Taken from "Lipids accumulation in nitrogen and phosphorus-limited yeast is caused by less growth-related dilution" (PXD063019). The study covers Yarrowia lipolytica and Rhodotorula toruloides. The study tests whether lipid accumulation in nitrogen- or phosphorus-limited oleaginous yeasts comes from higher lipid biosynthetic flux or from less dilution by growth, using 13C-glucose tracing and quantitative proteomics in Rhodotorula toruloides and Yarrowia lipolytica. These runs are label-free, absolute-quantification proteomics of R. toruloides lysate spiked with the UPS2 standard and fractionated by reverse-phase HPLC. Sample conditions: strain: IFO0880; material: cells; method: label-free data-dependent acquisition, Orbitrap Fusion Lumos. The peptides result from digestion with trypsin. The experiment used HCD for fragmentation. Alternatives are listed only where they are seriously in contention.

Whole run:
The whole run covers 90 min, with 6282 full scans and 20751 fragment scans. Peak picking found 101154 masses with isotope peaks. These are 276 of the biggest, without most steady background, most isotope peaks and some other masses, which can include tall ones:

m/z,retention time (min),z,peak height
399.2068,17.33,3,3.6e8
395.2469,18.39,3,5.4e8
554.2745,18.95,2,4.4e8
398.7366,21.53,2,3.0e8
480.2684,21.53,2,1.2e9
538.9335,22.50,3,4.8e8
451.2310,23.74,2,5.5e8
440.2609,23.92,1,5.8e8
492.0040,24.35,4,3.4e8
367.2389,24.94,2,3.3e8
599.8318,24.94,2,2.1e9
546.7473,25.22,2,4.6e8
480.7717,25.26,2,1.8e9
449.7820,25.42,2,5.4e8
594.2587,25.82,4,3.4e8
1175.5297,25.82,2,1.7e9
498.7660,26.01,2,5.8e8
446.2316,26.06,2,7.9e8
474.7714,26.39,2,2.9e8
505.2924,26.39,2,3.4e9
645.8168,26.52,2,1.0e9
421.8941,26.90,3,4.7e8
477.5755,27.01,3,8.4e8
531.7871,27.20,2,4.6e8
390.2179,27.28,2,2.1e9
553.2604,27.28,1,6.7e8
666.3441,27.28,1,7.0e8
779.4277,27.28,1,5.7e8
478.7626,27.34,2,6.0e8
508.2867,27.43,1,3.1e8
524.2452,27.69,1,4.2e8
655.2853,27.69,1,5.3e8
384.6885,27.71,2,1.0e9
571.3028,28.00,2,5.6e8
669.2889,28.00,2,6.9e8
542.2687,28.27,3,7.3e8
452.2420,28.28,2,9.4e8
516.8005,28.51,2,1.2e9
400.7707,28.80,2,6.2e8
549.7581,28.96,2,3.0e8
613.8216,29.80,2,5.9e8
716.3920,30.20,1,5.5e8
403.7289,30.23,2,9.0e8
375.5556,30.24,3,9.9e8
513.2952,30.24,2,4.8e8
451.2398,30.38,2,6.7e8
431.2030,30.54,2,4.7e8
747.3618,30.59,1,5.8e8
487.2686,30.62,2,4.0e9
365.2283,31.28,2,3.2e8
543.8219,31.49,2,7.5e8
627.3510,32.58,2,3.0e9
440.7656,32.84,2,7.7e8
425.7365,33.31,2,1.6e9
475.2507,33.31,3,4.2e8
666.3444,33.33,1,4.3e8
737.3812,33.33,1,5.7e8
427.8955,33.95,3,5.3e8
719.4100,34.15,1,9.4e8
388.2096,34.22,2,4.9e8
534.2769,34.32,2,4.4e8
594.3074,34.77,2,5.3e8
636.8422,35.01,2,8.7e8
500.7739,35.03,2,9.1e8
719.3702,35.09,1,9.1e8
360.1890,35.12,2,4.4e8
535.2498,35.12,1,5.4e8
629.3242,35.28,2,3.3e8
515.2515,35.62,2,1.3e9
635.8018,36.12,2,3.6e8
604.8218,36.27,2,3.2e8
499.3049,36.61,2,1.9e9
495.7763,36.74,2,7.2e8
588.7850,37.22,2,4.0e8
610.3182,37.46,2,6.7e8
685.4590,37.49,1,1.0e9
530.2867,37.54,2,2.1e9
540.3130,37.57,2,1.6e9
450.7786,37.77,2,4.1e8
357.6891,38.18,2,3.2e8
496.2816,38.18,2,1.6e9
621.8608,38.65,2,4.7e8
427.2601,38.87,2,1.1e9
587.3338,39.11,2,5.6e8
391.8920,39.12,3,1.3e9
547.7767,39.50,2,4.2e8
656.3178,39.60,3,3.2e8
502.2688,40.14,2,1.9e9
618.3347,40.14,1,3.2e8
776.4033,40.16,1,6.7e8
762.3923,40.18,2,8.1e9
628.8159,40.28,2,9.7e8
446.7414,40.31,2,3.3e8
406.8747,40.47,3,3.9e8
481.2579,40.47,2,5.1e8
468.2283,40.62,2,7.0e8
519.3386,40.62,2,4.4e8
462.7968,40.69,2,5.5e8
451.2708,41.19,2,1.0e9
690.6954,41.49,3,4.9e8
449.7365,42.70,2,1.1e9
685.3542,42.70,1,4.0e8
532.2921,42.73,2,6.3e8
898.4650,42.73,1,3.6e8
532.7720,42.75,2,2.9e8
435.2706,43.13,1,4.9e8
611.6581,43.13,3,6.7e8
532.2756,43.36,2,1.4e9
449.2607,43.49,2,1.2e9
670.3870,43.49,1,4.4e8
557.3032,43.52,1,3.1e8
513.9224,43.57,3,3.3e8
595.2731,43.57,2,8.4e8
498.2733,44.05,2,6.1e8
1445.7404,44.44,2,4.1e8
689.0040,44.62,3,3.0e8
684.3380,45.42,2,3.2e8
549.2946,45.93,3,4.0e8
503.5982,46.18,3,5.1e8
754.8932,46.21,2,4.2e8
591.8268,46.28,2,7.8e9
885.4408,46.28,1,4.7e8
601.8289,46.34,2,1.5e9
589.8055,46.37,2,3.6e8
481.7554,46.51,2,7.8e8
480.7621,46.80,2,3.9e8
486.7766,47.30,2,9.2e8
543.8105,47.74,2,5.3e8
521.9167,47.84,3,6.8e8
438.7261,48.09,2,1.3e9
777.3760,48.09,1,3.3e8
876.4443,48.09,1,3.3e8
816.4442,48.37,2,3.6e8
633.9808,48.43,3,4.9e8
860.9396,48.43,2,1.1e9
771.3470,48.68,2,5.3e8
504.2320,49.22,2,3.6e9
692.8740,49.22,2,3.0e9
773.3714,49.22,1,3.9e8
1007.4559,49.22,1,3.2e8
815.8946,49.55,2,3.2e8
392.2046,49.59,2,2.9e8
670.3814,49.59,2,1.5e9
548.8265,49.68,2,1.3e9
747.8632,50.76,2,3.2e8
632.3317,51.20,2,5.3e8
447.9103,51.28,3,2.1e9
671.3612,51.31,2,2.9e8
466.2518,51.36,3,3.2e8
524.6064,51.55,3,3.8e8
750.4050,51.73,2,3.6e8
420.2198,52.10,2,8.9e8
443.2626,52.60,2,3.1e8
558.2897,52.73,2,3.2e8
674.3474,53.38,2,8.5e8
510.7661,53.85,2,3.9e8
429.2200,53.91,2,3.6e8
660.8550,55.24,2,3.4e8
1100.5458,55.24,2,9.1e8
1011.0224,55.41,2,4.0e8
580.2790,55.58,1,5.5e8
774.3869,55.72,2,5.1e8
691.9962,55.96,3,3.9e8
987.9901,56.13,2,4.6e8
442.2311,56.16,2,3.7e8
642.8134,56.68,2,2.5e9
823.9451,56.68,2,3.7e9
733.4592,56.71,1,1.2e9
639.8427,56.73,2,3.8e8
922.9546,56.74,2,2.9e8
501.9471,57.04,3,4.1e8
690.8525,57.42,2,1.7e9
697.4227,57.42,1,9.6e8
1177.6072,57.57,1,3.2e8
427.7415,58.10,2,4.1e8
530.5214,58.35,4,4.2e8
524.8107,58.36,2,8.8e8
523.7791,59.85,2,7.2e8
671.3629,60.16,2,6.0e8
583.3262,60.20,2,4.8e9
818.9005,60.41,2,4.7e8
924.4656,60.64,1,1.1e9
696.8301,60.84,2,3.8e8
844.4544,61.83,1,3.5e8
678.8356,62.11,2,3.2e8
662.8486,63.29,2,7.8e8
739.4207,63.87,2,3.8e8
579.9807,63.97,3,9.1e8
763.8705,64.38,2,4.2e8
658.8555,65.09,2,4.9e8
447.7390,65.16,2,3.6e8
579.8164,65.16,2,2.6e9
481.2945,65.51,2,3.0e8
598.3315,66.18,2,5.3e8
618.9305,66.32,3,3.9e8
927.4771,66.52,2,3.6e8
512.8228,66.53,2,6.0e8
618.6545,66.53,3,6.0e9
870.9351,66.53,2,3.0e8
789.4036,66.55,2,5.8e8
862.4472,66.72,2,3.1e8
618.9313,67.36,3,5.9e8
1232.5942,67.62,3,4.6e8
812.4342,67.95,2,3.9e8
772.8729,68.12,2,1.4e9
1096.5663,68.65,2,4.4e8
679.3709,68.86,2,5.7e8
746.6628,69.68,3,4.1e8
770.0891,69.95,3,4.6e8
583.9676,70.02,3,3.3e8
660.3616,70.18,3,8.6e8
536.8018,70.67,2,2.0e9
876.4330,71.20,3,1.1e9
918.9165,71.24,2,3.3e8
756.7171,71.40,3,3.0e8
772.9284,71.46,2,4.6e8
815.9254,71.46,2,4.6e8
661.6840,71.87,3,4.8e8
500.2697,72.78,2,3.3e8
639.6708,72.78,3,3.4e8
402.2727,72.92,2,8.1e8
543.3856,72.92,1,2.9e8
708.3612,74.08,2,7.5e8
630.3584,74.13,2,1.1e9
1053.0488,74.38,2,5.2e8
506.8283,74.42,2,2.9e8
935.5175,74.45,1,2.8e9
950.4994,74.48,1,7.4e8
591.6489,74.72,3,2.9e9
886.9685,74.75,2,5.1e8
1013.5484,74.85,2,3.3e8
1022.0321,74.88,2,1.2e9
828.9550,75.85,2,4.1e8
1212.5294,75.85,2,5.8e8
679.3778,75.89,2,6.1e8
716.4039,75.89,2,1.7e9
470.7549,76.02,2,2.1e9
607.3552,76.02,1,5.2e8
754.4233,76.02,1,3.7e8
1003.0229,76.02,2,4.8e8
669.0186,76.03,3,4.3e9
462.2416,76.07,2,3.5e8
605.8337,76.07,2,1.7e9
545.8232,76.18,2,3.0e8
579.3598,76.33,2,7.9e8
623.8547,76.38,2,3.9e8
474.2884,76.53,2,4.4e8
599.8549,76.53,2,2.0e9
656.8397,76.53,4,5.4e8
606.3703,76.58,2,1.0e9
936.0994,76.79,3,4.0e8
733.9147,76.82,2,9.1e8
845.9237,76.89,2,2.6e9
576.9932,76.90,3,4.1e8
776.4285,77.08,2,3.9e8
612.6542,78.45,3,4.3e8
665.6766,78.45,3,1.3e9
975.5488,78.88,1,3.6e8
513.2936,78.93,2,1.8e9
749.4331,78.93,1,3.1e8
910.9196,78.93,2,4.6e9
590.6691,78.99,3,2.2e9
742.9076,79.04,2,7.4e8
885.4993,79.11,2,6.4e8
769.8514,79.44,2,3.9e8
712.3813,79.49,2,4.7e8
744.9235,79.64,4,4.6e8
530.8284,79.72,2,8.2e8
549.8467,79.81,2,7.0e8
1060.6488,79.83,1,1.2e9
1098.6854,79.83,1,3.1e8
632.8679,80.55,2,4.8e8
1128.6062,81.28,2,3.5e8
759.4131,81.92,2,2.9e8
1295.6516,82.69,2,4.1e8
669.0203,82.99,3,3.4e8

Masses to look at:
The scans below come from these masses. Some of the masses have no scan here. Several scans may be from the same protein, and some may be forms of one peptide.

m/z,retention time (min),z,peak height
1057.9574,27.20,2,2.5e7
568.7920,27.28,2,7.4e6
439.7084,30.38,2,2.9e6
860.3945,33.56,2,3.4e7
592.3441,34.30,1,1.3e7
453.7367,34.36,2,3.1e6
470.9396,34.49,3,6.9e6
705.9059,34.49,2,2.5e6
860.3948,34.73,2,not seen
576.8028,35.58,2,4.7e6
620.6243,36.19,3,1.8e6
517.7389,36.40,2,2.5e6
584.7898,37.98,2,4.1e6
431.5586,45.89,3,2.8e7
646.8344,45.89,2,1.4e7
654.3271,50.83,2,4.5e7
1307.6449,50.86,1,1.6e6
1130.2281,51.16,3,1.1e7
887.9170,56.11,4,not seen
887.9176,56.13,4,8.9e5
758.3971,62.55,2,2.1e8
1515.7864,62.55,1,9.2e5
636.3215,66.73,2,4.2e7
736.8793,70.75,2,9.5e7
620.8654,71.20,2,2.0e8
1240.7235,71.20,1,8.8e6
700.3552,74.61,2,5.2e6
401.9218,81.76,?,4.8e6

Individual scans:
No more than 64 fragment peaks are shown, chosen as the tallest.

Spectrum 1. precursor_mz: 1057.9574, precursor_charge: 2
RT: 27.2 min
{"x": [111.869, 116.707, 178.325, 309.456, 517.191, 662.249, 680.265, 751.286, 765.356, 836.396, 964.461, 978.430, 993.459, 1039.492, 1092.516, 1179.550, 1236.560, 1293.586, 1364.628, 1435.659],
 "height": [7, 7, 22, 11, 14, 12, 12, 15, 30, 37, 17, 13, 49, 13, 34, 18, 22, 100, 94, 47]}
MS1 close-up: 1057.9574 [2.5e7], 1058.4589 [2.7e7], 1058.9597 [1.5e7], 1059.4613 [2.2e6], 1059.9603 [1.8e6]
Peak assignments:
765.356,y8+
836.396,y9+ +A
964.461,y10+ +Q
1092.516,y12+ +GA
1179.550,y13+ +S
1236.560,y14+ +G
1293.586,y15+ +G
1364.628,y16+ +A
1435.659,y17+ +A
517.191,b6+
751.286,b8+ +YA
662.249,b7-H2O+
What it could be:
  AAGDSDYAAGGSGAQAGGANGYAR: highly likely, 90%
Protein: non-specific serine/threonine protein kinase (FGENESH: predicted gene_7.315, A0A0K3CEC0)

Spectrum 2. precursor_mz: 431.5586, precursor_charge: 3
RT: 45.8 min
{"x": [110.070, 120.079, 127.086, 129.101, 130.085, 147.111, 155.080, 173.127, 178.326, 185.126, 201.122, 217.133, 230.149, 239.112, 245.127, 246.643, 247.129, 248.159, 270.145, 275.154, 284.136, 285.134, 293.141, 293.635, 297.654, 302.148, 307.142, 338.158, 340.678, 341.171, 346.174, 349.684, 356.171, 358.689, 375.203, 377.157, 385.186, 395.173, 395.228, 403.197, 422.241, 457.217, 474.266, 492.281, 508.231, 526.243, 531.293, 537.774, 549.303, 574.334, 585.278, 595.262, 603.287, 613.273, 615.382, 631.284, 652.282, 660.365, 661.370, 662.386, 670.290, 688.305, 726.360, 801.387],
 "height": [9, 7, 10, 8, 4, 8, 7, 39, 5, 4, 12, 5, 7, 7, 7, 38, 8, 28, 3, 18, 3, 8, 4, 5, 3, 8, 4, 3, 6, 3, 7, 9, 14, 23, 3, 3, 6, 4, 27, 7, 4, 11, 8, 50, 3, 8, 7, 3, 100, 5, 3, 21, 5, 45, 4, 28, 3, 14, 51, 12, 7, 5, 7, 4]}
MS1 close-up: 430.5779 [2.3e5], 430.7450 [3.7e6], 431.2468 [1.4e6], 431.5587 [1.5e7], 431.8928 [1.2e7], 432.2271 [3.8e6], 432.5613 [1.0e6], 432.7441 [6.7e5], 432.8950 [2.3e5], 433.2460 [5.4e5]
Peak assignments:
147.111,y1+ +K
248.159,y2+ +T
395.228,y3+ +F
492.281,y4+ +P
246.643,y4++
549.303,y5+ +G
275.154,y5++
662.386,y6+ +L
537.774,y10++
356.171,b3+ +AFH
457.217,b4+ +T
631.284,b6+ +SS
801.387,b8+ +LG
129.101,y1-H2O+
130.085,y1-NH3+
230.149,y2-H2O+
474.266,y4-H2O+
531.293,y5-H2O+
338.158,b3-H2O+
526.243,b5-H2O+
613.273,b6-H2O+
307.142,b6-H2O++
726.360,b7-H2O+
603.287,a6+
127.086,int. GP-CO
155.080,int. GP
173.127,int. SL-CO
201.122,int. SL
217.133,int. PF-CO
239.112,int. HT
245.127,int. PF
285.134,int. FH
302.148,int. GPF
346.174,int. PFT
403.197,int. GPFT
110.070,H immonium
120.079,F immonium
What it could be:
  AFHTSSLGPFTK: almost certain, 99%
Protein: ornithine aminotransferase (FGENESH: predicted gene_6.511, A0A0K3CFI5)

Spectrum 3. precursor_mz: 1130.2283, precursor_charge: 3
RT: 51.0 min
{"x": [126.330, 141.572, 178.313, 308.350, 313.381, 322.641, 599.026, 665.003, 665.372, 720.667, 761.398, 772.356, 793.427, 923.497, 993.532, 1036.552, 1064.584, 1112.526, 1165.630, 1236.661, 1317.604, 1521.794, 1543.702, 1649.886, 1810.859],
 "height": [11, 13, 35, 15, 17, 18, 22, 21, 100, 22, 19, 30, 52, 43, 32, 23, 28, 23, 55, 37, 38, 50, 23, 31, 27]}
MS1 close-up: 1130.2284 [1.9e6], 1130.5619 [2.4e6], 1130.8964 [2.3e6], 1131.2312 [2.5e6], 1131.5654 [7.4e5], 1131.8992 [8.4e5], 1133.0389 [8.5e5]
Peak assignments:
665.372,y7+
793.427,y8+ +Q
993.532,y10+ +TV
1064.584,y11+ +A
1165.630,y12+ +T
1236.661,y13+ +A
1521.794,y16+ +PST
761.398,y16++
1649.886,y18+ +AG
923.497,y20++ +PV
1036.552,y22++ +PE
1317.604,b14+
1543.702,b16+ +PE
772.356,b16++
1810.859,b19+ +PVA
1112.526,b24++
What it could be:
  LPGDAHSSPSPSPSPEPVAGPSTATATVQPPAGPAR: highly likely, 90%
Protein: UBX domain-containing protein (FGENESH: predicted gene_15.156, A0A0K3CN04)

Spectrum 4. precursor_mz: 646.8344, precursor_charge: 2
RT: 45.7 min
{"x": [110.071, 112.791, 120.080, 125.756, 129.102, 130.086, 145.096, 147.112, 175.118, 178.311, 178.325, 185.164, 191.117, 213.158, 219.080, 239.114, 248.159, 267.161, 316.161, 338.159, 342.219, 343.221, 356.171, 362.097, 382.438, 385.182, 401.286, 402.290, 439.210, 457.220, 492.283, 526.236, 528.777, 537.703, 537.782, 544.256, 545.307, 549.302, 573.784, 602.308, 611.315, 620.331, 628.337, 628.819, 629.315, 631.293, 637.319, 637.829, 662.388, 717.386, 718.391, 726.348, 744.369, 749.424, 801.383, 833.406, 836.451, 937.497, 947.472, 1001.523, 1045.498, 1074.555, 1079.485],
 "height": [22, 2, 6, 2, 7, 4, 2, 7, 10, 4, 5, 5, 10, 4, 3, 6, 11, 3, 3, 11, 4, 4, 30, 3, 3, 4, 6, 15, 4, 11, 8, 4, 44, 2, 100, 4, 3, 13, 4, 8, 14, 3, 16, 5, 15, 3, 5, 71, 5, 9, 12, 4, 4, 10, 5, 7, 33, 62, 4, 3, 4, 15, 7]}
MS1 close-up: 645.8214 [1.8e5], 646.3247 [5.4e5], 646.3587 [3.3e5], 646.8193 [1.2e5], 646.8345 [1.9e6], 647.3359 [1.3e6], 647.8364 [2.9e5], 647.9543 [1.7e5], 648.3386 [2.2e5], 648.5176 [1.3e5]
The same neutral mass as scan 2, at another charge and at about the same time. Recurring here: scan 2's b6+, b8+, y1+, y2+, y4+, y5+, y6+ and y10++.
Peak assignments:
147.112,y1+ +K
248.159,y2+ +T
492.283,y4+ +PF
549.302,y5+ +G
662.388,y6+ +L
749.424,y7+ +S
836.451,y8+ +S
937.497,y9+ +T
1074.555,y10+ +H
537.782,y10++
611.315,y11++ +F
356.171,b3+ +AFH
457.220,b4+ +T
544.256,b5+ +S
631.293,b6+ +S
744.369,b7+ +L
801.383,b8+ +G
1045.498,b10+ +PF
573.784,b11++ +T
129.102,y1-H2O+
130.086,y1-NH3+
528.777,y10-H2O++
602.308,y11-H2O++
338.159,b3-H2O+
439.210,b4-H2O+
526.236,b5-H2O+
726.348,b7-H2O+
191.117,a2+
637.829,parent-H2O++
239.114,int. HT
110.071,H immonium
120.080,F immonium
What it could be:
  AFHTSSLGPFTK: almost certain, 99%
Protein: ornithine aminotransferase (FGENESH: predicted gene_6.511, A0A0K3CFI5)

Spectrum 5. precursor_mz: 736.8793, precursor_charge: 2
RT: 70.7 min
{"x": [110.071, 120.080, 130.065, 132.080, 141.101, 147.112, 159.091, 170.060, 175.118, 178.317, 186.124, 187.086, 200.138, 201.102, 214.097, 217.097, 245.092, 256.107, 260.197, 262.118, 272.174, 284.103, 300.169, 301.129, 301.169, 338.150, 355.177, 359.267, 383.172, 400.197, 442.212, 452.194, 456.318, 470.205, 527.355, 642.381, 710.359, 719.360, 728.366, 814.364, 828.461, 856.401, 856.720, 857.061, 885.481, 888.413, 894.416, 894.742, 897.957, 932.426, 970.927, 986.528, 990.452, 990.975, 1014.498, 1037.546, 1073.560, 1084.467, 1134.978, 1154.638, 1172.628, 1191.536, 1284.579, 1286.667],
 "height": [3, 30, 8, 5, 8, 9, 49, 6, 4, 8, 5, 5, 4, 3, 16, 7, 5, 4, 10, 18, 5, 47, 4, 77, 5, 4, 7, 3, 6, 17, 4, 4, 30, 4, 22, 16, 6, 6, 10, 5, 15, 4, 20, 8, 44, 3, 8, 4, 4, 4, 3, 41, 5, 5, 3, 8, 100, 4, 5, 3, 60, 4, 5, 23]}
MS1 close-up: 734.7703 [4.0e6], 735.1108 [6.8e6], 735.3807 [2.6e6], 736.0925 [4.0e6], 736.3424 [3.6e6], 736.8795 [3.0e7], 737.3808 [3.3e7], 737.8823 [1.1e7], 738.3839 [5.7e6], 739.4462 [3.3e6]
Peak assignments:
147.112,y1+ +K
260.197,y2+ +I
359.267,y3+ +V
456.318,y4+ +P
527.355,y5+ +A
642.381,y6+ +D
828.461,y7+ +W
885.481,y8+ +G
986.528,y9+ +T
1073.560,y10+ +S
1172.628,y11+ +V
1286.667,y12+ +N
301.129,b2+ +WN
400.197,b3+ +V
284.103,b2-NH3+
383.172,b3-NH3+
470.205,b4-NH3+
728.366,parent-NH3++
159.091,W immonium
What it could be:
  WNVSTGWDAPVIK: almost certain, 99%
Protein: branched-chain-amino-acid transaminase (FGENESH: predicted gene_5.227, A0A0K3CHZ8)

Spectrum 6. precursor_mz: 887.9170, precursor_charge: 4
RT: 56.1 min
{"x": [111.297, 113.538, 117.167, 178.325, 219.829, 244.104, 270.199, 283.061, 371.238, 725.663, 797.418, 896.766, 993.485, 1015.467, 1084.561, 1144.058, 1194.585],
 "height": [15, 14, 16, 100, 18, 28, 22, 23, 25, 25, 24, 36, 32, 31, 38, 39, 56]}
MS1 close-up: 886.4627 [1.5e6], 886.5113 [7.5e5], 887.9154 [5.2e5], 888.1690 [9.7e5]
Peak assignments:
371.238,y3+ +PVR
797.418,y7+
1084.561,y10+ +SSI
1144.058,y22++
1194.585,y23++ +T
896.766,y27+++
What it could be:
  SSFSYTSTGSGVTGGFTSHSNTNSISSITSTHPVR: about even, 60%
Protein: Protein kinase domain-containing protein (AAT19DRAFT_12710, A0A2T0AH23), if the peptide is right

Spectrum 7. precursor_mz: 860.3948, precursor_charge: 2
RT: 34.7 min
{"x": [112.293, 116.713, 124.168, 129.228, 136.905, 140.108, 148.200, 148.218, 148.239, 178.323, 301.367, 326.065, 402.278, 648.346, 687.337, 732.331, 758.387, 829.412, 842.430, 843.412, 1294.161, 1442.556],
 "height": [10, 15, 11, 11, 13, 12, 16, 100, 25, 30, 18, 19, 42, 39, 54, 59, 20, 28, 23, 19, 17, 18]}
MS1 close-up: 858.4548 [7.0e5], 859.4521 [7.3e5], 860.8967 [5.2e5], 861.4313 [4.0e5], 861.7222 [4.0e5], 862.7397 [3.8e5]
Peak assignments:
687.337,y7+
758.387,y8+ +A
829.412,y9+ +A
What it could be:
  MLTEGEETAAPGPSSSR: about even, 60%
Protein: Uncharacterized protein (FGENESH: predicted gene_9.367, A0A0K3CL25), if the peptide is right

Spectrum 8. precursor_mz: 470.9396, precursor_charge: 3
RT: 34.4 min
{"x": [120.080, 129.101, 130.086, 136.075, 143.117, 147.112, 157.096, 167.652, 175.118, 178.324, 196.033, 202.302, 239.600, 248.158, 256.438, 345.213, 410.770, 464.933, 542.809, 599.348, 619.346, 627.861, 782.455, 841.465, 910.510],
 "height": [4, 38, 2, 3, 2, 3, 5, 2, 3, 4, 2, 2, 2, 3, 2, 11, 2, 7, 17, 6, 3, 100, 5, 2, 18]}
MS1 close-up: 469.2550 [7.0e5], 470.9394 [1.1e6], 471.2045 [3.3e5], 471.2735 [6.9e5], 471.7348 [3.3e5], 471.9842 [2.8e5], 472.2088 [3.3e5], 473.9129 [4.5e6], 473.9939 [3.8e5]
Peak assignments:
147.112,y1+ +K
248.158,y2+ +T
345.213,y3+ +P
841.465,y8+
542.809,y10++ +SR
599.348,y11++ +I
627.861,y12++ +G
157.096,b2+ +GV
130.086,y1-NH3+
619.346,y12-NH3++
129.101,a2+
464.933,parent-H2O+++
What it could be:
  GVGISRPSAIQPTK: almost certain, 99%
Protein: Isocitrate dehydrogenase [NAD] subunit 1, mitochondrial (Rt10032_c07g3058, A0A511KF91)

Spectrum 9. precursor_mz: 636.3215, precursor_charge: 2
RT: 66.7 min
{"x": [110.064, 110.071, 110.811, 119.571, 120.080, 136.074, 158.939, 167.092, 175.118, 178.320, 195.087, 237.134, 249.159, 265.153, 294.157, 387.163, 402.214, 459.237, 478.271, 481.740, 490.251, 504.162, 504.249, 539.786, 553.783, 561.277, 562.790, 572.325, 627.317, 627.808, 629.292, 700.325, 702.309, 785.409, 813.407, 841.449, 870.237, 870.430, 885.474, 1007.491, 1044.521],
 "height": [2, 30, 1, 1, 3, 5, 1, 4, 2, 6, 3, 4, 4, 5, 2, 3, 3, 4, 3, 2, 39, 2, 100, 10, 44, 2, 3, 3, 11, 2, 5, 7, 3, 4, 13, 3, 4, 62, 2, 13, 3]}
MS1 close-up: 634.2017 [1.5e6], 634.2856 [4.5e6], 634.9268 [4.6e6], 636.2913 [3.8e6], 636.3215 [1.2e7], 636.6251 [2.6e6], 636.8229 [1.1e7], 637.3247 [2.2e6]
Peak assignments:
265.153,y2+ +VF
402.214,y3+ +H
459.237,y4+ +G
572.325,y5+ +L
885.474,y8+ +LEA
387.163,b3+ +RDD
629.292,b5+ +LE
700.325,b6+ +A
813.407,b7+ +L
870.430,b8+ +G
1007.491,b9+ +H
504.249,b9++
553.783,b10++ +V
627.317,parent-H2O++
627.808,parent-NH3++
167.092,int. GH-CO
195.087,int. GH
237.134,int. HV
294.157,int. GHV
110.071,H immonium
120.080,F immonium
What it could be:
  RDDLEALGHVF: almost certain, 99%
Protein: non-specific serine/threonine protein kinase (FGENESH: predicted gene_7.315, A0A0K3CEC0)

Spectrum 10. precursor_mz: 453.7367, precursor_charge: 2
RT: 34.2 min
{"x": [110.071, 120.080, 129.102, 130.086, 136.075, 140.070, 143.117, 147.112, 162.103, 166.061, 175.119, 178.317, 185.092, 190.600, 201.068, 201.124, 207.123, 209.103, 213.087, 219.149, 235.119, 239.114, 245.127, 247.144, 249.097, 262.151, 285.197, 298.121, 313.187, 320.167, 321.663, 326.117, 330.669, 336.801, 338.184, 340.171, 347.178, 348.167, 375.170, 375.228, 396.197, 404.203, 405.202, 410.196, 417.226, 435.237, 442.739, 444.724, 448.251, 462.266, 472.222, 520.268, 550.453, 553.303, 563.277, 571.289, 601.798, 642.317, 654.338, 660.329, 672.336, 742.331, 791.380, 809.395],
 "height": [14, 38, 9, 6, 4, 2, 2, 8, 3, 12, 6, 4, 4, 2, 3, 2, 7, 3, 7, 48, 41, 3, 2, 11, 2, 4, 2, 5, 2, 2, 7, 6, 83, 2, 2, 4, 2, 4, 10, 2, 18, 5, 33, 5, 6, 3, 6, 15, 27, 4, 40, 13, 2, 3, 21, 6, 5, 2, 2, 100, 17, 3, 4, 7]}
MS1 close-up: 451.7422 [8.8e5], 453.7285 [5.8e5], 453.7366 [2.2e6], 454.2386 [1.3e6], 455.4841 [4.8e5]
Peak assignments:
175.119,y1+ +R
262.151,y2+ +S
448.251,y4+ +SV
563.277,y5+ +D
660.329,y6+ +P
330.669,y6++
404.203,y7++ +F
247.144,b2+ +VF
245.127,y2-NH3+
642.317,y6-H2O+
321.663,y6-H2O++
219.149,a2+
185.092,int. PD-CO
213.087,int. PD
120.080,F immonium
What it could be:
  VFPDSVSR: highly likely, 95%
Protein: chitin synthase (AAT19DRAFT_15828, A0A2T0A4Z1)

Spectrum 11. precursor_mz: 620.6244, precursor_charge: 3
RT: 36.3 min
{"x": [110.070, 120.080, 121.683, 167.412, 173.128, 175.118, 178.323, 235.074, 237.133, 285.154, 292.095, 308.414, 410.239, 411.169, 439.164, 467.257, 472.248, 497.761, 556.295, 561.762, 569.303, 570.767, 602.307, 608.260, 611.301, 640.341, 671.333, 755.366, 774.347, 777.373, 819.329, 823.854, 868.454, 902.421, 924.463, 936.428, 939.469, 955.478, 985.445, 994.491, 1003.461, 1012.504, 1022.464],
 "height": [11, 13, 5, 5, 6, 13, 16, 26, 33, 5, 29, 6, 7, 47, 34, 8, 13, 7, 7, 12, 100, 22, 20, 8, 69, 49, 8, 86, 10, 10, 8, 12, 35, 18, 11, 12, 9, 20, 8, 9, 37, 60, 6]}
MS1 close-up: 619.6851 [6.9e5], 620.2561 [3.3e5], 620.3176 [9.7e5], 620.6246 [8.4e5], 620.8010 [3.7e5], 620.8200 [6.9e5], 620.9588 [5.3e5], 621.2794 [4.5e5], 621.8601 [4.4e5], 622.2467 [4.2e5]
Peak assignments: no ion series assigned
What it could be: no confident match

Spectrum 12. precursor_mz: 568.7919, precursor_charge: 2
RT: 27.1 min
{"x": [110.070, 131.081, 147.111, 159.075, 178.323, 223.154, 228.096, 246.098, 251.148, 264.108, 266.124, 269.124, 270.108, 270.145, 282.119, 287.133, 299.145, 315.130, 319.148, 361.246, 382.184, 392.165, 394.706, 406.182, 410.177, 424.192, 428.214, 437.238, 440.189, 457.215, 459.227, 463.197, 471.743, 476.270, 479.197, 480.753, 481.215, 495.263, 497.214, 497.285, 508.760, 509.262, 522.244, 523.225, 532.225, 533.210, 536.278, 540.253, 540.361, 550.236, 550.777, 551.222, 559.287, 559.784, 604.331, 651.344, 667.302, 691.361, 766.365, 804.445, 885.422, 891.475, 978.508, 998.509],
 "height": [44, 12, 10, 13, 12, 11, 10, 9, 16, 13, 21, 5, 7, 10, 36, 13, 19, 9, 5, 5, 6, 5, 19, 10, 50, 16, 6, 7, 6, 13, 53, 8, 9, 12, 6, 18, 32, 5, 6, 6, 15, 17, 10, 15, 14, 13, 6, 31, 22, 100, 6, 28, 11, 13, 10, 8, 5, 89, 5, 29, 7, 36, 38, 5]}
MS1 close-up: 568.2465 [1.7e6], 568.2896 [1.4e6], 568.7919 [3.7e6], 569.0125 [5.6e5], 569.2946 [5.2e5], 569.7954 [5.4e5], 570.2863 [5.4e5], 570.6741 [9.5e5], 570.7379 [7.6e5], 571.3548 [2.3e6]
Peak assignments:
147.111,y1+ +K
361.246,y3+ +TI
476.270,y4+ +D
604.331,y5+ +Q
691.361,y6+ +S
804.445,y7+ +L
891.475,y8+ +S
978.508,y9+ +S
159.075,b2+ +AS
437.238,y8-H2O++
480.753,y9-H2O++
228.096,b3-H2O+
315.130,b4-H2O+
428.214,b5-H2O+
131.081,a2+
559.784,parent-H2O++
What it could be:
  ASSSLSQDTIK: almost certain, 99%
Protein: Acyl carrier protein (RHTO0S_08e04808g, A0A061B1B7)

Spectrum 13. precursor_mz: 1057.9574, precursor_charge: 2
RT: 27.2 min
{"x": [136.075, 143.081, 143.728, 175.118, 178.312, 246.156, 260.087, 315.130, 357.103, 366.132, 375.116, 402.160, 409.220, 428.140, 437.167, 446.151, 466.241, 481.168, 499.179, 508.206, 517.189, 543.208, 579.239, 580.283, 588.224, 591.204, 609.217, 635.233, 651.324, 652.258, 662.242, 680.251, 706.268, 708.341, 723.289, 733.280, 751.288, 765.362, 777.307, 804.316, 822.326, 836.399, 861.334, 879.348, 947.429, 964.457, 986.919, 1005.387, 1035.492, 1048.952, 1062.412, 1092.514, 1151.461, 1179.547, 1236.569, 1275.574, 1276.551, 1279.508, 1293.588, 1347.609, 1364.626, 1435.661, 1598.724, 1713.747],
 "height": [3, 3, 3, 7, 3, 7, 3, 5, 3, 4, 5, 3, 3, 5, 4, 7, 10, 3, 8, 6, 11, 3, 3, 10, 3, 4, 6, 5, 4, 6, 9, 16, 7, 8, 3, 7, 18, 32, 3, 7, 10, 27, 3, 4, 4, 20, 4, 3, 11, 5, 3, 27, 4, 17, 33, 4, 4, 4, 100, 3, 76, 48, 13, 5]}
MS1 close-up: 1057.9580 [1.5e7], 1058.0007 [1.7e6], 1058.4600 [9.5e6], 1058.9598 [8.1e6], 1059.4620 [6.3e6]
Same precursor as scan 1 and at about the same time. Shared peaks include scan 1's y9+, y10+, y12+, y13+, y14+, y15+, y16+ and y17+.
Peak assignments:
175.118,y1+ +R
246.156,y2+ +A
409.220,y3+ +Y
466.241,y4+ +G
580.283,y5+ +N
651.324,y6+ +A
708.341,y7+ +G
765.362,y8+ +G
836.399,y9+ +A
964.457,y10+ +Q
1035.492,y11+ +A
1092.514,y12+ +G
1179.547,y13+ +S
1236.569,y14+ +G
1293.588,y15+ +G
1364.626,y16+ +A
1435.661,y17+ +A
1598.724,y18+ +Y
1713.747,y19+ +D
986.919,y22++ +GDS
143.081,b2+ +AA
315.130,b4+ +GD
402.160,b5+ +S
517.189,b6+ +D
680.251,b7+ +Y
751.288,b8+ +A
822.326,b9+ +A
879.348,b10+ +G
1151.461,b14+
1279.508,b15+ +Q
947.429,y10-NH3+
1275.574,y15-H2O+
1276.551,y15-NH3+
1347.609,y16-NH3+
499.179,b6-H2O+
662.242,b7-H2O+
733.280,b8-H2O+
804.316,b9-H2O+
861.334,b10-H2O+
1005.387,b12-H2O+
1062.412,b13-H2O+
652.258,a7+
723.289,a8+
1048.952,parent-H2O++
260.087,int. GDS
366.132,int. SDY
375.116,int. GDSD
437.167,int. SDYA
136.075,Y immonium
What it could be:
  AAGDSDYAAGGSGAQAGGANGYAR: almost certain, 99%
Protein: non-specific serine/threonine protein kinase (FGENESH: predicted gene_7.315, A0A0K3CEC0)

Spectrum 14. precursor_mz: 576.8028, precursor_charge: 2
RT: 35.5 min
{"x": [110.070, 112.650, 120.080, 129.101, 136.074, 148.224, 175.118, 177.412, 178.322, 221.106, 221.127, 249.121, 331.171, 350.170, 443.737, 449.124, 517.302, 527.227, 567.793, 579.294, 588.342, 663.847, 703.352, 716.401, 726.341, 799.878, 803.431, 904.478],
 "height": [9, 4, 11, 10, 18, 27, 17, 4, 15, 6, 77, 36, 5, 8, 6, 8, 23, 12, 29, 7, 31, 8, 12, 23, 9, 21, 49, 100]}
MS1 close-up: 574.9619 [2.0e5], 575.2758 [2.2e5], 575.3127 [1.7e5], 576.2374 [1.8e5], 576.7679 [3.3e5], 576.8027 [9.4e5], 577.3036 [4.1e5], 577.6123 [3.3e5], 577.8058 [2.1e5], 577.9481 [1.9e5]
Peak assignments:
175.118,y1+ +R
517.302,y5+
588.342,y6+ +A
716.401,y7+ +Q
803.431,y8+ +S
904.478,y9+ +T
249.121,b2+ +TF
350.170,b3+ +T
443.737,y9-H2O++
221.127,a2+
567.793,parent-H2O++
120.080,F immonium
What it could be:
  TFTSQASLAAR: almost certain, 99%
Protein: Isocitrate dehydrogenase [NAD] subunit 1, mitochondrial (Rt10032_c07g3058, A0A511KF91)

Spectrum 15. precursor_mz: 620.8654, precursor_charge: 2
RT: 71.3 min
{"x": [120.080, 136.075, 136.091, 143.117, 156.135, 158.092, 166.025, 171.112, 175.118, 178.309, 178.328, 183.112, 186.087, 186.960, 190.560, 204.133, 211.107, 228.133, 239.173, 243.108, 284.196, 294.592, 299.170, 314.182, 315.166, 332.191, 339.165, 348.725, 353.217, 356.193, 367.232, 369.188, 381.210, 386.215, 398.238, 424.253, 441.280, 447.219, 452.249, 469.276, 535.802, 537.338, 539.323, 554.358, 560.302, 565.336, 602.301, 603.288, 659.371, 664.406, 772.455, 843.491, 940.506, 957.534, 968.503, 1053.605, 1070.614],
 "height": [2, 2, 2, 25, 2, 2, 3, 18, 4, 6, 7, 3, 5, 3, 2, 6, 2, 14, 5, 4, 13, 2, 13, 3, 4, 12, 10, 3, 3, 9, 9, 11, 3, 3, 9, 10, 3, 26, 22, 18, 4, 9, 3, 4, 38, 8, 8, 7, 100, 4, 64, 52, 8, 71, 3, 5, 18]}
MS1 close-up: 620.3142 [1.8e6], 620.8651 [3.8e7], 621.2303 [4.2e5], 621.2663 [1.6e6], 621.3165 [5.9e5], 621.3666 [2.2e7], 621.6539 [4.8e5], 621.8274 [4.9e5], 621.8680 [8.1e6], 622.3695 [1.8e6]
Peak assignments:
204.133,y2+ +GK
332.191,y3+ +Q
447.219,y4+ +D
560.302,y5+ +I
659.371,y6+ +V
772.455,y7+ +I
843.491,y8+ +A
957.534,y9+ +N
1070.614,y10+ +L
171.112,b2+ +GL
284.196,b3+ +L
398.238,b4+ +N
469.276,b5+ +A
314.182,y3-H2O+
315.166,y3-NH3+
940.506,y9-NH3+
381.210,b4-NH3+
452.249,b5-NH3+
565.336,b6-NH3+
664.406,b7-NH3+
143.117,a2+
441.280,a5+
158.092,int. NA-CO
186.087,int. NA
228.133,int. LN
299.170,int. LNA
What it could be:
  GLLNAIVIDQGK: almost certain, 99%
Protein: ornithine aminotransferase (FGENESH: predicted gene_6.511, A0A0K3CFI5)

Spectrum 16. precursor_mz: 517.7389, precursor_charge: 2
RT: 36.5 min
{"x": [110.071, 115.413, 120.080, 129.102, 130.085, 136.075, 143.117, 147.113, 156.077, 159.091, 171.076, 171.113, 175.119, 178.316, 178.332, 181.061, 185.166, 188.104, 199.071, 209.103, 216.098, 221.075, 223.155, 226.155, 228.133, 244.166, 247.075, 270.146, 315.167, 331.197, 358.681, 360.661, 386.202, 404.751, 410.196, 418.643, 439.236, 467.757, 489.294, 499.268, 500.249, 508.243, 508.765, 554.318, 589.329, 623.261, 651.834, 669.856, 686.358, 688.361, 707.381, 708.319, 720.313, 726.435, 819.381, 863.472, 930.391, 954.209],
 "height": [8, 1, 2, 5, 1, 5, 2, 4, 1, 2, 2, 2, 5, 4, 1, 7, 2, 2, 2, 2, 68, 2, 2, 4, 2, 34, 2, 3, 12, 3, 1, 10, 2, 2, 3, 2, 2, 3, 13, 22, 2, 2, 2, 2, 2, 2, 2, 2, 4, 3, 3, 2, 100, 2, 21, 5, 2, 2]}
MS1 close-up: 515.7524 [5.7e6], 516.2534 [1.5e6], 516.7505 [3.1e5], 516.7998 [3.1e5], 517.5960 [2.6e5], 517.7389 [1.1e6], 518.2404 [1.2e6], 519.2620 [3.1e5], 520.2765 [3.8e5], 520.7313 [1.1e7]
Peak assignments:
175.119,y1+ +R
623.261,y4+ +YC[Nethylmaleimide]G
720.313,y5+ +P
360.661,y5++
819.381,y6+ +V
410.196,y6++
216.098,b2+ +SQ
315.167,b3+ +V
199.071,b2-NH3+
188.104,a2+
228.133,int. QV
136.075,Y immonium
What it could be:
  SQVPYC[Nethylmaleimide]GR: about even, 45%
Protein: Uncharacterized protein (FGENESH: predicted gene_9.432, A0A0K3CL95), if the peptide is right

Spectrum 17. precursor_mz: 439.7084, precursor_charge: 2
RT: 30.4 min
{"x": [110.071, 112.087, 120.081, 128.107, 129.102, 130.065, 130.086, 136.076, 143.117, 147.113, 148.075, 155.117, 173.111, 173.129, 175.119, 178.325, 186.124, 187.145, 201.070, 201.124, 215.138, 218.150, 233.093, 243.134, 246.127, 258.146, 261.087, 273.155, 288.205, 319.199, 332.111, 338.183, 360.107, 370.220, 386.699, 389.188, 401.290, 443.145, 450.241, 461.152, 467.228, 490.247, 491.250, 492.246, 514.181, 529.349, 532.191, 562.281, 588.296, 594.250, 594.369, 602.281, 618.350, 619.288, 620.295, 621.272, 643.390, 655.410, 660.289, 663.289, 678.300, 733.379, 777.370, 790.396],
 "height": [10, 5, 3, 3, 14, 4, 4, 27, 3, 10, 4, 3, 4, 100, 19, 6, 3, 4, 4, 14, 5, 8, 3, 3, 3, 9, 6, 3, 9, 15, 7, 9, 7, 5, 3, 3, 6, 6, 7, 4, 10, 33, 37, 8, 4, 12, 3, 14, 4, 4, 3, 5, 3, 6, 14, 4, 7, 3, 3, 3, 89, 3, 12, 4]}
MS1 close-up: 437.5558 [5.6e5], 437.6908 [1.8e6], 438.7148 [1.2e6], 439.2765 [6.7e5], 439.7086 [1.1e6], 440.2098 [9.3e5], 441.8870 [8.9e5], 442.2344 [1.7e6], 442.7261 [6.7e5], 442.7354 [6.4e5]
Peak assignments:
147.113,y1+ +K
218.150,y2+ +A
319.199,y3+ +T
450.241,y4+ +M
678.300,y5+ +C[Nethylmaleimide]
777.370,y6+ +V
389.188,y6++
201.124,b2+ +TV
129.102,y1-H2O+
130.086,y1-NH3+
660.289,y5-H2O+
173.129,a2+
332.111,int. C[Nethylmaleimide]M-CO
360.107,int. C[Nethylmaleimide]M
443.145,int. C[Nethylmaleimide]MT-H2O
461.152,int. C[Nethylmaleimide]MT
532.191,int. C[Nethylmaleimide]MTA
What it could be:
  TVC[Nethylmaleimide]MTAK: highly likely, 95%
Protein: non-specific serine/threonine protein kinase (FGENESH: predicted gene_7.315, A0A0K3CEC0)

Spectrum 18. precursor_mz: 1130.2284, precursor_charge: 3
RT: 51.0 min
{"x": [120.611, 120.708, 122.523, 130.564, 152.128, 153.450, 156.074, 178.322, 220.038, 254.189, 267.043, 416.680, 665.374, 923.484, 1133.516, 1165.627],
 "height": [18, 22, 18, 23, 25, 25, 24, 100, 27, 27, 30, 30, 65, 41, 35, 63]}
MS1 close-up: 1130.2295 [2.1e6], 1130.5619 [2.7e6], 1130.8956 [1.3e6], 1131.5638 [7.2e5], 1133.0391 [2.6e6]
The same precursor as scan 3 and at about the same time. The peaks in common include that scan's y7+, y12+ and y20++.
Peak assignments:
665.374,y7+
1165.627,y12+
923.484,y20++
1133.516,b12+
What it could be:
  LPGDAHSSPSPSPSPEPVAGPSTATATVQPPAGPAR: about even, 60%
Protein: UBX domain-containing protein (FGENESH: predicted gene_15.156, A0A0K3CN04), if the peptide is right

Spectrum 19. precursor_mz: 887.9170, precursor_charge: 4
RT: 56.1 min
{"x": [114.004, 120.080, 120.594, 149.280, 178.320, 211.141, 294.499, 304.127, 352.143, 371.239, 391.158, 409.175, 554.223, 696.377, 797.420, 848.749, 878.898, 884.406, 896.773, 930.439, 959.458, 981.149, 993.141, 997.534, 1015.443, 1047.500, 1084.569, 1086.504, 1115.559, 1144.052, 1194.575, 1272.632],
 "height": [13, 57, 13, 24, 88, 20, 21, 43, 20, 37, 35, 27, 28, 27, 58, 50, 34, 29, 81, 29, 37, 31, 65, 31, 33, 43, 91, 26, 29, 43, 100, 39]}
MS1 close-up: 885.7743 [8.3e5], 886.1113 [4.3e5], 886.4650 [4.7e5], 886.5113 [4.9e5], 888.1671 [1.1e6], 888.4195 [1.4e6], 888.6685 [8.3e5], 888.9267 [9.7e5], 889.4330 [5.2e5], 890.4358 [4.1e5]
Peak assignments:
371.239,y3+ +PVR
696.377,y6+ +STH
797.420,y7+ +T
997.534,y9+ +SI
1084.569,y10+ +S
1115.559,y21++
1144.052,y22++ +G
1194.575,y23++ +T
1272.632,y25++ +GV
848.749,y25+++
896.773,y27+++ +GS
930.439,y28+++ +T
959.458,y29+++ +S
993.141,y30+++ +T
1047.500,y31+++ +Y
409.175,b4+
304.127,b3-H2O+
391.158,b4-H2O+
554.223,b5-H2O+
120.080,F immonium
What it could be:
  SSFSYTSTGSGVTGGFTSHSNTNSISSITSTHPVR: highly likely, 90%
Protein: Protein kinase domain-containing protein (AAT19DRAFT_12710, A0A2T0AH23)

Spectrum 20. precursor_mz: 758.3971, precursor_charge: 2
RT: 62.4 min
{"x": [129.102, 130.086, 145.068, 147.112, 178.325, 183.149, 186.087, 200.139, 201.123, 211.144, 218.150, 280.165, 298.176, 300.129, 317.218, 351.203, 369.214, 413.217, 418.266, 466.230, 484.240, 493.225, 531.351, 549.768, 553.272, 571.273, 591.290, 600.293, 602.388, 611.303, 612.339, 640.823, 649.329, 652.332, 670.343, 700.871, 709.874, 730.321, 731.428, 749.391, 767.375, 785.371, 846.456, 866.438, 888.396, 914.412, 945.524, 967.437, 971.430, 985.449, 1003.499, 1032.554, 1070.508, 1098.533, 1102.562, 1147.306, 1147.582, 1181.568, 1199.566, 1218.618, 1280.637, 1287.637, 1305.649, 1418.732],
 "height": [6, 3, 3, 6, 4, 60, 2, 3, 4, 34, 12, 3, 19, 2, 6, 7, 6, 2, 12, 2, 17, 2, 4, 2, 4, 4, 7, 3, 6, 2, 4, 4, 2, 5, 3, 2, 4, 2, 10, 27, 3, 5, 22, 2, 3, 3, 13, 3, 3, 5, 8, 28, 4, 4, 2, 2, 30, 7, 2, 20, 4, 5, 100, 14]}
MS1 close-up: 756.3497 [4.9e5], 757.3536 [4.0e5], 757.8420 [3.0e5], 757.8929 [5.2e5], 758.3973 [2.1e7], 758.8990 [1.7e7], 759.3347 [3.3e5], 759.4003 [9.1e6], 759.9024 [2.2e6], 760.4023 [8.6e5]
Peak assignments:
147.112,y1+ +K
218.150,y2+ +A
317.218,y3+ +V
418.266,y4+ +T
531.351,y5+ +L
602.388,y6+ +A
731.428,y7+ +E
846.456,y8+ +D
945.524,y9+ +V
1032.554,y10+ +S
1147.582,y11+ +D
1218.618,y12+ +A
1305.649,y13+ +S
1418.732,y14+ +L
709.874,y14++
211.144,b2+ +PL
298.176,b3+ +S
369.214,b4+ +A
484.240,b5+ +D
571.273,b6+ +S
670.343,b7+ +V
785.371,b8+ +D
914.412,b9+ +E
985.449,b10+ +A
1098.533,b11+ +L
1199.566,b12+ +T
129.102,y1-H2O+
130.086,y1-NH3+
200.139,y2-H2O+
201.123,y2-NH3+
1287.637,y13-H2O+
700.871,y14-H2O++
280.165,b3-H2O+
351.203,b4-H2O+
466.230,b5-H2O+
652.332,b7-H2O+
967.437,b10-H2O+
1181.568,b12-H2O+
1280.637,b13-H2O+
183.149,a2+
749.391,parent-H2O++
What it could be:
  PLSADSVDEALTVAK: highly likely, 90%

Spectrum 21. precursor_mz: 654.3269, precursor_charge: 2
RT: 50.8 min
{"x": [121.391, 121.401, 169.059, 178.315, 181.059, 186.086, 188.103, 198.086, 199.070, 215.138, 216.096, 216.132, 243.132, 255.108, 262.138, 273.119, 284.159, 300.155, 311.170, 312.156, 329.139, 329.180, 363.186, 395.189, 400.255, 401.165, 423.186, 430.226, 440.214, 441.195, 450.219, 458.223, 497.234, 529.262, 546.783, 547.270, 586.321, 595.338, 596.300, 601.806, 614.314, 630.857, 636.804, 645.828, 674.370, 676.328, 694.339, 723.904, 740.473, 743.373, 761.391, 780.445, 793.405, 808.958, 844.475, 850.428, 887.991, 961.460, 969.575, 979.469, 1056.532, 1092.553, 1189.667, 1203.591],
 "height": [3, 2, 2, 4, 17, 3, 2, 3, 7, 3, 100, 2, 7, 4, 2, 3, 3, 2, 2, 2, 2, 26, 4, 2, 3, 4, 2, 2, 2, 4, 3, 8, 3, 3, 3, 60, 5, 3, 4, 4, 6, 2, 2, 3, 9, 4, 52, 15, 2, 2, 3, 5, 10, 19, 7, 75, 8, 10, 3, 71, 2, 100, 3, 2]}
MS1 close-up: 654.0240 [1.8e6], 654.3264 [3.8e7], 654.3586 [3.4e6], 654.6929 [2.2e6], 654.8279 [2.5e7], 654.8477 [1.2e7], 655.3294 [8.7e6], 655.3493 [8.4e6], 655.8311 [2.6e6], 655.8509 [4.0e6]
Peak assignments:
262.138,y2+ +DK
363.186,y3+ +T
450.219,y4+ +S
547.270,y5+ +P
694.339,y6+ +F
793.405,y7+ +V
850.428,y8+ +G
979.469,y9+ +E
1092.553,y10+ +L
546.783,y10++
216.096,b2+ +SQ
329.180,b3+ +L
458.223,b4+ +E
614.314,b6+ +GV
529.262,y5-H2O+
676.328,y6-H2O+
961.460,y9-H2O+
1203.591,y11-NH3+
601.806,y11-H2O++
198.086,b2-H2O+
199.070,b2-NH3+
311.170,b3-H2O+
312.156,b3-NH3+
440.214,b4-H2O+
441.195,b4-NH3+
497.234,b5-H2O+
596.300,b6-H2O+
743.373,b7-H2O+
188.103,a2+
430.226,a4+
586.321,a6+
215.138,int. LE-CO
243.132,int. LE
300.155,int. LEG
401.165,int. PSTD
What it could be:
  SQLEGVFPSTDK: almost certain, 99%
Protein: UBX domain-containing protein (FGENESH: predicted gene_15.156, A0A0K3CN04)
Apparently also in the isolation window: ANSAGIVSAGYTQALRPGVK [z=3] - b2+ 186.086, b3+ 273.119, y4+ 400.255, y7+ 740.473, y9+ 969.575, y11+ 1189.667

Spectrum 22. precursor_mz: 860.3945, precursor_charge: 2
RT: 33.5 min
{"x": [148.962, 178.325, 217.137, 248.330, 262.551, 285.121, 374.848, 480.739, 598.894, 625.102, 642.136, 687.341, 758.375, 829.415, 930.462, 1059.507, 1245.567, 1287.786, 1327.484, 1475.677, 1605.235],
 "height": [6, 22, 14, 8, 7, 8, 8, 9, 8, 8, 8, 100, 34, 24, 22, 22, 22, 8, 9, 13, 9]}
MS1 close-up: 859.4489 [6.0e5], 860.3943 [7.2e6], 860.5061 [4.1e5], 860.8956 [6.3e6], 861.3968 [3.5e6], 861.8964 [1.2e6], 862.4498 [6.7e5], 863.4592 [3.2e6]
Peak assignments:
687.341,y7+
758.375,y8+ +A
829.415,y9+ +A
930.462,y10+ +T
1059.507,y11+ +E
1245.567,y13+ +GE
217.137,a2+
What it could be:
  MLTEGEETAAPGPSSSR: highly likely, 90%
Protein: Uncharacterized protein (FGENESH: predicted gene_9.367, A0A0K3CL25)

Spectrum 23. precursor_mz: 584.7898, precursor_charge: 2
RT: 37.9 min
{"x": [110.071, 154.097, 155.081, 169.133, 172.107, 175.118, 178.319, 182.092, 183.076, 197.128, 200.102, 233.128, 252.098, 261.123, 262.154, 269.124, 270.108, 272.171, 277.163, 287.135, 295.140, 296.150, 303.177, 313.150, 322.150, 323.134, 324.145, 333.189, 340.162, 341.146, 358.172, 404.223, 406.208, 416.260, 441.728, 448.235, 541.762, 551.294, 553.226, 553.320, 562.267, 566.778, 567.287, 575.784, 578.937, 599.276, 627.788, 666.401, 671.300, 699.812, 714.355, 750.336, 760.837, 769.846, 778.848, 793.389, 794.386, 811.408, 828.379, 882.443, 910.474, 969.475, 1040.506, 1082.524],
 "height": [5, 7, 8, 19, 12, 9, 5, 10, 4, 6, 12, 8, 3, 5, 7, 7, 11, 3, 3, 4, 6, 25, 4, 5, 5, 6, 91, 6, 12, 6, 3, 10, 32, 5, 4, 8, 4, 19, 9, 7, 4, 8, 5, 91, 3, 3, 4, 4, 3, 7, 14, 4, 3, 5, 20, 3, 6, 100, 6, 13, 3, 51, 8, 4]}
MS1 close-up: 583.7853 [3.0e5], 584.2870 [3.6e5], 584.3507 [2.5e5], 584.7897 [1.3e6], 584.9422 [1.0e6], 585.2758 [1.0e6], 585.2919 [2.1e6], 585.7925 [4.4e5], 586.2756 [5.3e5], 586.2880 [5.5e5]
Peak assignments:
175.118,y1+ +R
333.189,y3+ +SA
404.223,y4+ +A
551.294,y5+ +F
714.355,y6+ +Y
811.408,y7+ +P
406.208,y7++
882.443,y8+ +A
441.728,y8++
969.475,y9+ +S
1040.506,y10+ +A
200.102,b2+ +QA
287.135,b3+ +S
358.172,b4+ +A
794.386,y7-NH3+
182.092,b2-H2O+
183.076,b2-NH3+
269.124,b3-H2O+
270.108,b3-NH3+
340.162,b4-H2O+
341.146,b4-NH3+
172.107,a2+
575.784,parent-H2O++
233.128,int. PY-CO
261.123,int. PY
What it could be:
  QASAPYFASAR: almost certain, 99%
Protein: Protein kinase domain-containing protein (AAT19DRAFT_12710, A0A2T0AH23)

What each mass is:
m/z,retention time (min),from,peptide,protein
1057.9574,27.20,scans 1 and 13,AAGDSDYAAGGSGAQAGGANGYAR,non-specific serine/threonine protein kinase (A0A0K3CEC0)
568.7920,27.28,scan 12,ASSSLSQDTIK,Acyl carrier protein (A0A061B1B7)
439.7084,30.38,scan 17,TVC[Nethylmaleimide]MTAK,non-specific serine/threonine protein kinase (A0A0K3CEC0)
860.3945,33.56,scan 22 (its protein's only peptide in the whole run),MLTEGEETAAPGPSSSR,Uncharacterized protein (A0A0K3CL25) (rests on one peptide)
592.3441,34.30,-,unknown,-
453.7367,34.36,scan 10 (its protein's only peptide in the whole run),VFPDSVSR,chitin synthase (A0A2T0A4Z1) (rests on one peptide)
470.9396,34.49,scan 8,GVGISRPSAIQPTK,"Isocitrate dehydrogenase [NAD] subunit 1, mitochondrial (A0A511KF91)"
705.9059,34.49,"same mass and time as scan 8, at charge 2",GVGISRPSAIQPTK,"Isocitrate dehydrogenase [NAD] subunit 1, mitochondrial (A0A511KF91)"
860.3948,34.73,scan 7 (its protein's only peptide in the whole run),MLTEGEETAAPGPSSSR (uncertain),"Uncharacterized protein (A0A0K3CL25), if the peptide is right (rests on one peptide)"
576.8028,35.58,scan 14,TFTSQASLAAR,"Isocitrate dehydrogenase [NAD] subunit 1, mitochondrial (A0A511KF91)"
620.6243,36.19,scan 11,unknown,-
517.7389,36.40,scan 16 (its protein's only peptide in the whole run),SQVPYC[Nethylmaleimide]GR (only a guess),"Uncharacterized protein (A0A0K3CL95), if the peptide is right (rests on one peptide)"
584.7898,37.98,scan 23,QASAPYFASAR,Protein kinase domain-containing protein (A0A2T0AH23)
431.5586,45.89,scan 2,AFHTSSLGPFTK,ornithine aminotransferase (A0A0K3CFI5)
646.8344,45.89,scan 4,AFHTSSLGPFTK,ornithine aminotransferase (A0A0K3CFI5)
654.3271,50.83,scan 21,SQLEGVFPSTDK,UBX domain-containing protein (A0A0K3CN04)
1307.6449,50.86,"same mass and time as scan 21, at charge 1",SQLEGVFPSTDK,UBX domain-containing protein (A0A0K3CN04)
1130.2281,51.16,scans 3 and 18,LPGDAHSSPSPSPSPEPVAGPSTATATVQPPAGPAR,UBX domain-containing protein (A0A0K3CN04)
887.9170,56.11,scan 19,SSFSYTSTGSGVTGGFTSHSNTNSISSITSTHPVR,Protein kinase domain-containing protein (A0A2T0AH23)
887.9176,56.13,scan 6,SSFSYTSTGSGVTGGFTSHSNTNSISSITSTHPVR (uncertain),"Protein kinase domain-containing protein (A0A2T0AH23), if the peptide is right"
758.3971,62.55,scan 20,PLSADSVDEALTVAK,-
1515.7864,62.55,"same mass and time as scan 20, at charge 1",PLSADSVDEALTVAK,-
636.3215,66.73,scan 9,RDDLEALGHVF,non-specific serine/threonine protein kinase (A0A0K3CEC0)
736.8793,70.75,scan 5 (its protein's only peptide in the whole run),WNVSTGWDAPVIK,branched-chain-amino-acid transaminase (A0A0K3CHZ8) (rests on one peptide)
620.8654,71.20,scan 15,GLLNAIVIDQGK,ornithine aminotransferase (A0A0K3CFI5)
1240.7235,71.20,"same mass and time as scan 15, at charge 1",GLLNAIVIDQGK,ornithine aminotransferase (A0A0K3CFI5)
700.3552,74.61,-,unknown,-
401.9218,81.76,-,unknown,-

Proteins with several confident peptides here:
- Scans 1, 9, 13 and 17: 3 peptides of non-specific serine/threonine protein kinase (FGENESH: predicted gene_7.315, A0A0K3CEC0). These scans cover residues 120-126, 211-221 and 446-469 of its 514 residues.
- Scans 2, 4 and 15: 2 peptides of ornithine aminotransferase (FGENESH: predicted gene_6.511, A0A0K3CFI5). These scans cover residues 115-126 and 395-406 of its 485 residues.
- Scans 3 and 21: 2 peptides of UBX domain-containing protein (FGENESH: predicted gene_15.156, A0A0K3CN04). These scans cover residues 16-51 and 156-167 of its 350 residues. Scan 18 may belong here too.
- Scans 8 and 14: 2 peptides of Isocitrate dehydrogenase [NAD] subunit 1, mitochondrial (Rt10032_c07g3058, A0A511KF91). These scans cover residues 23-36 and 1328-1338 of its 1662 residues.
- Scans 19 and 23: 2 peptides of Protein kinase domain-containing protein (AAT19DRAFT_12710, A0A2T0AH23). These scans cover residues 256-266 and 493-527 of its 1108 residues. Scan 6 may belong here too.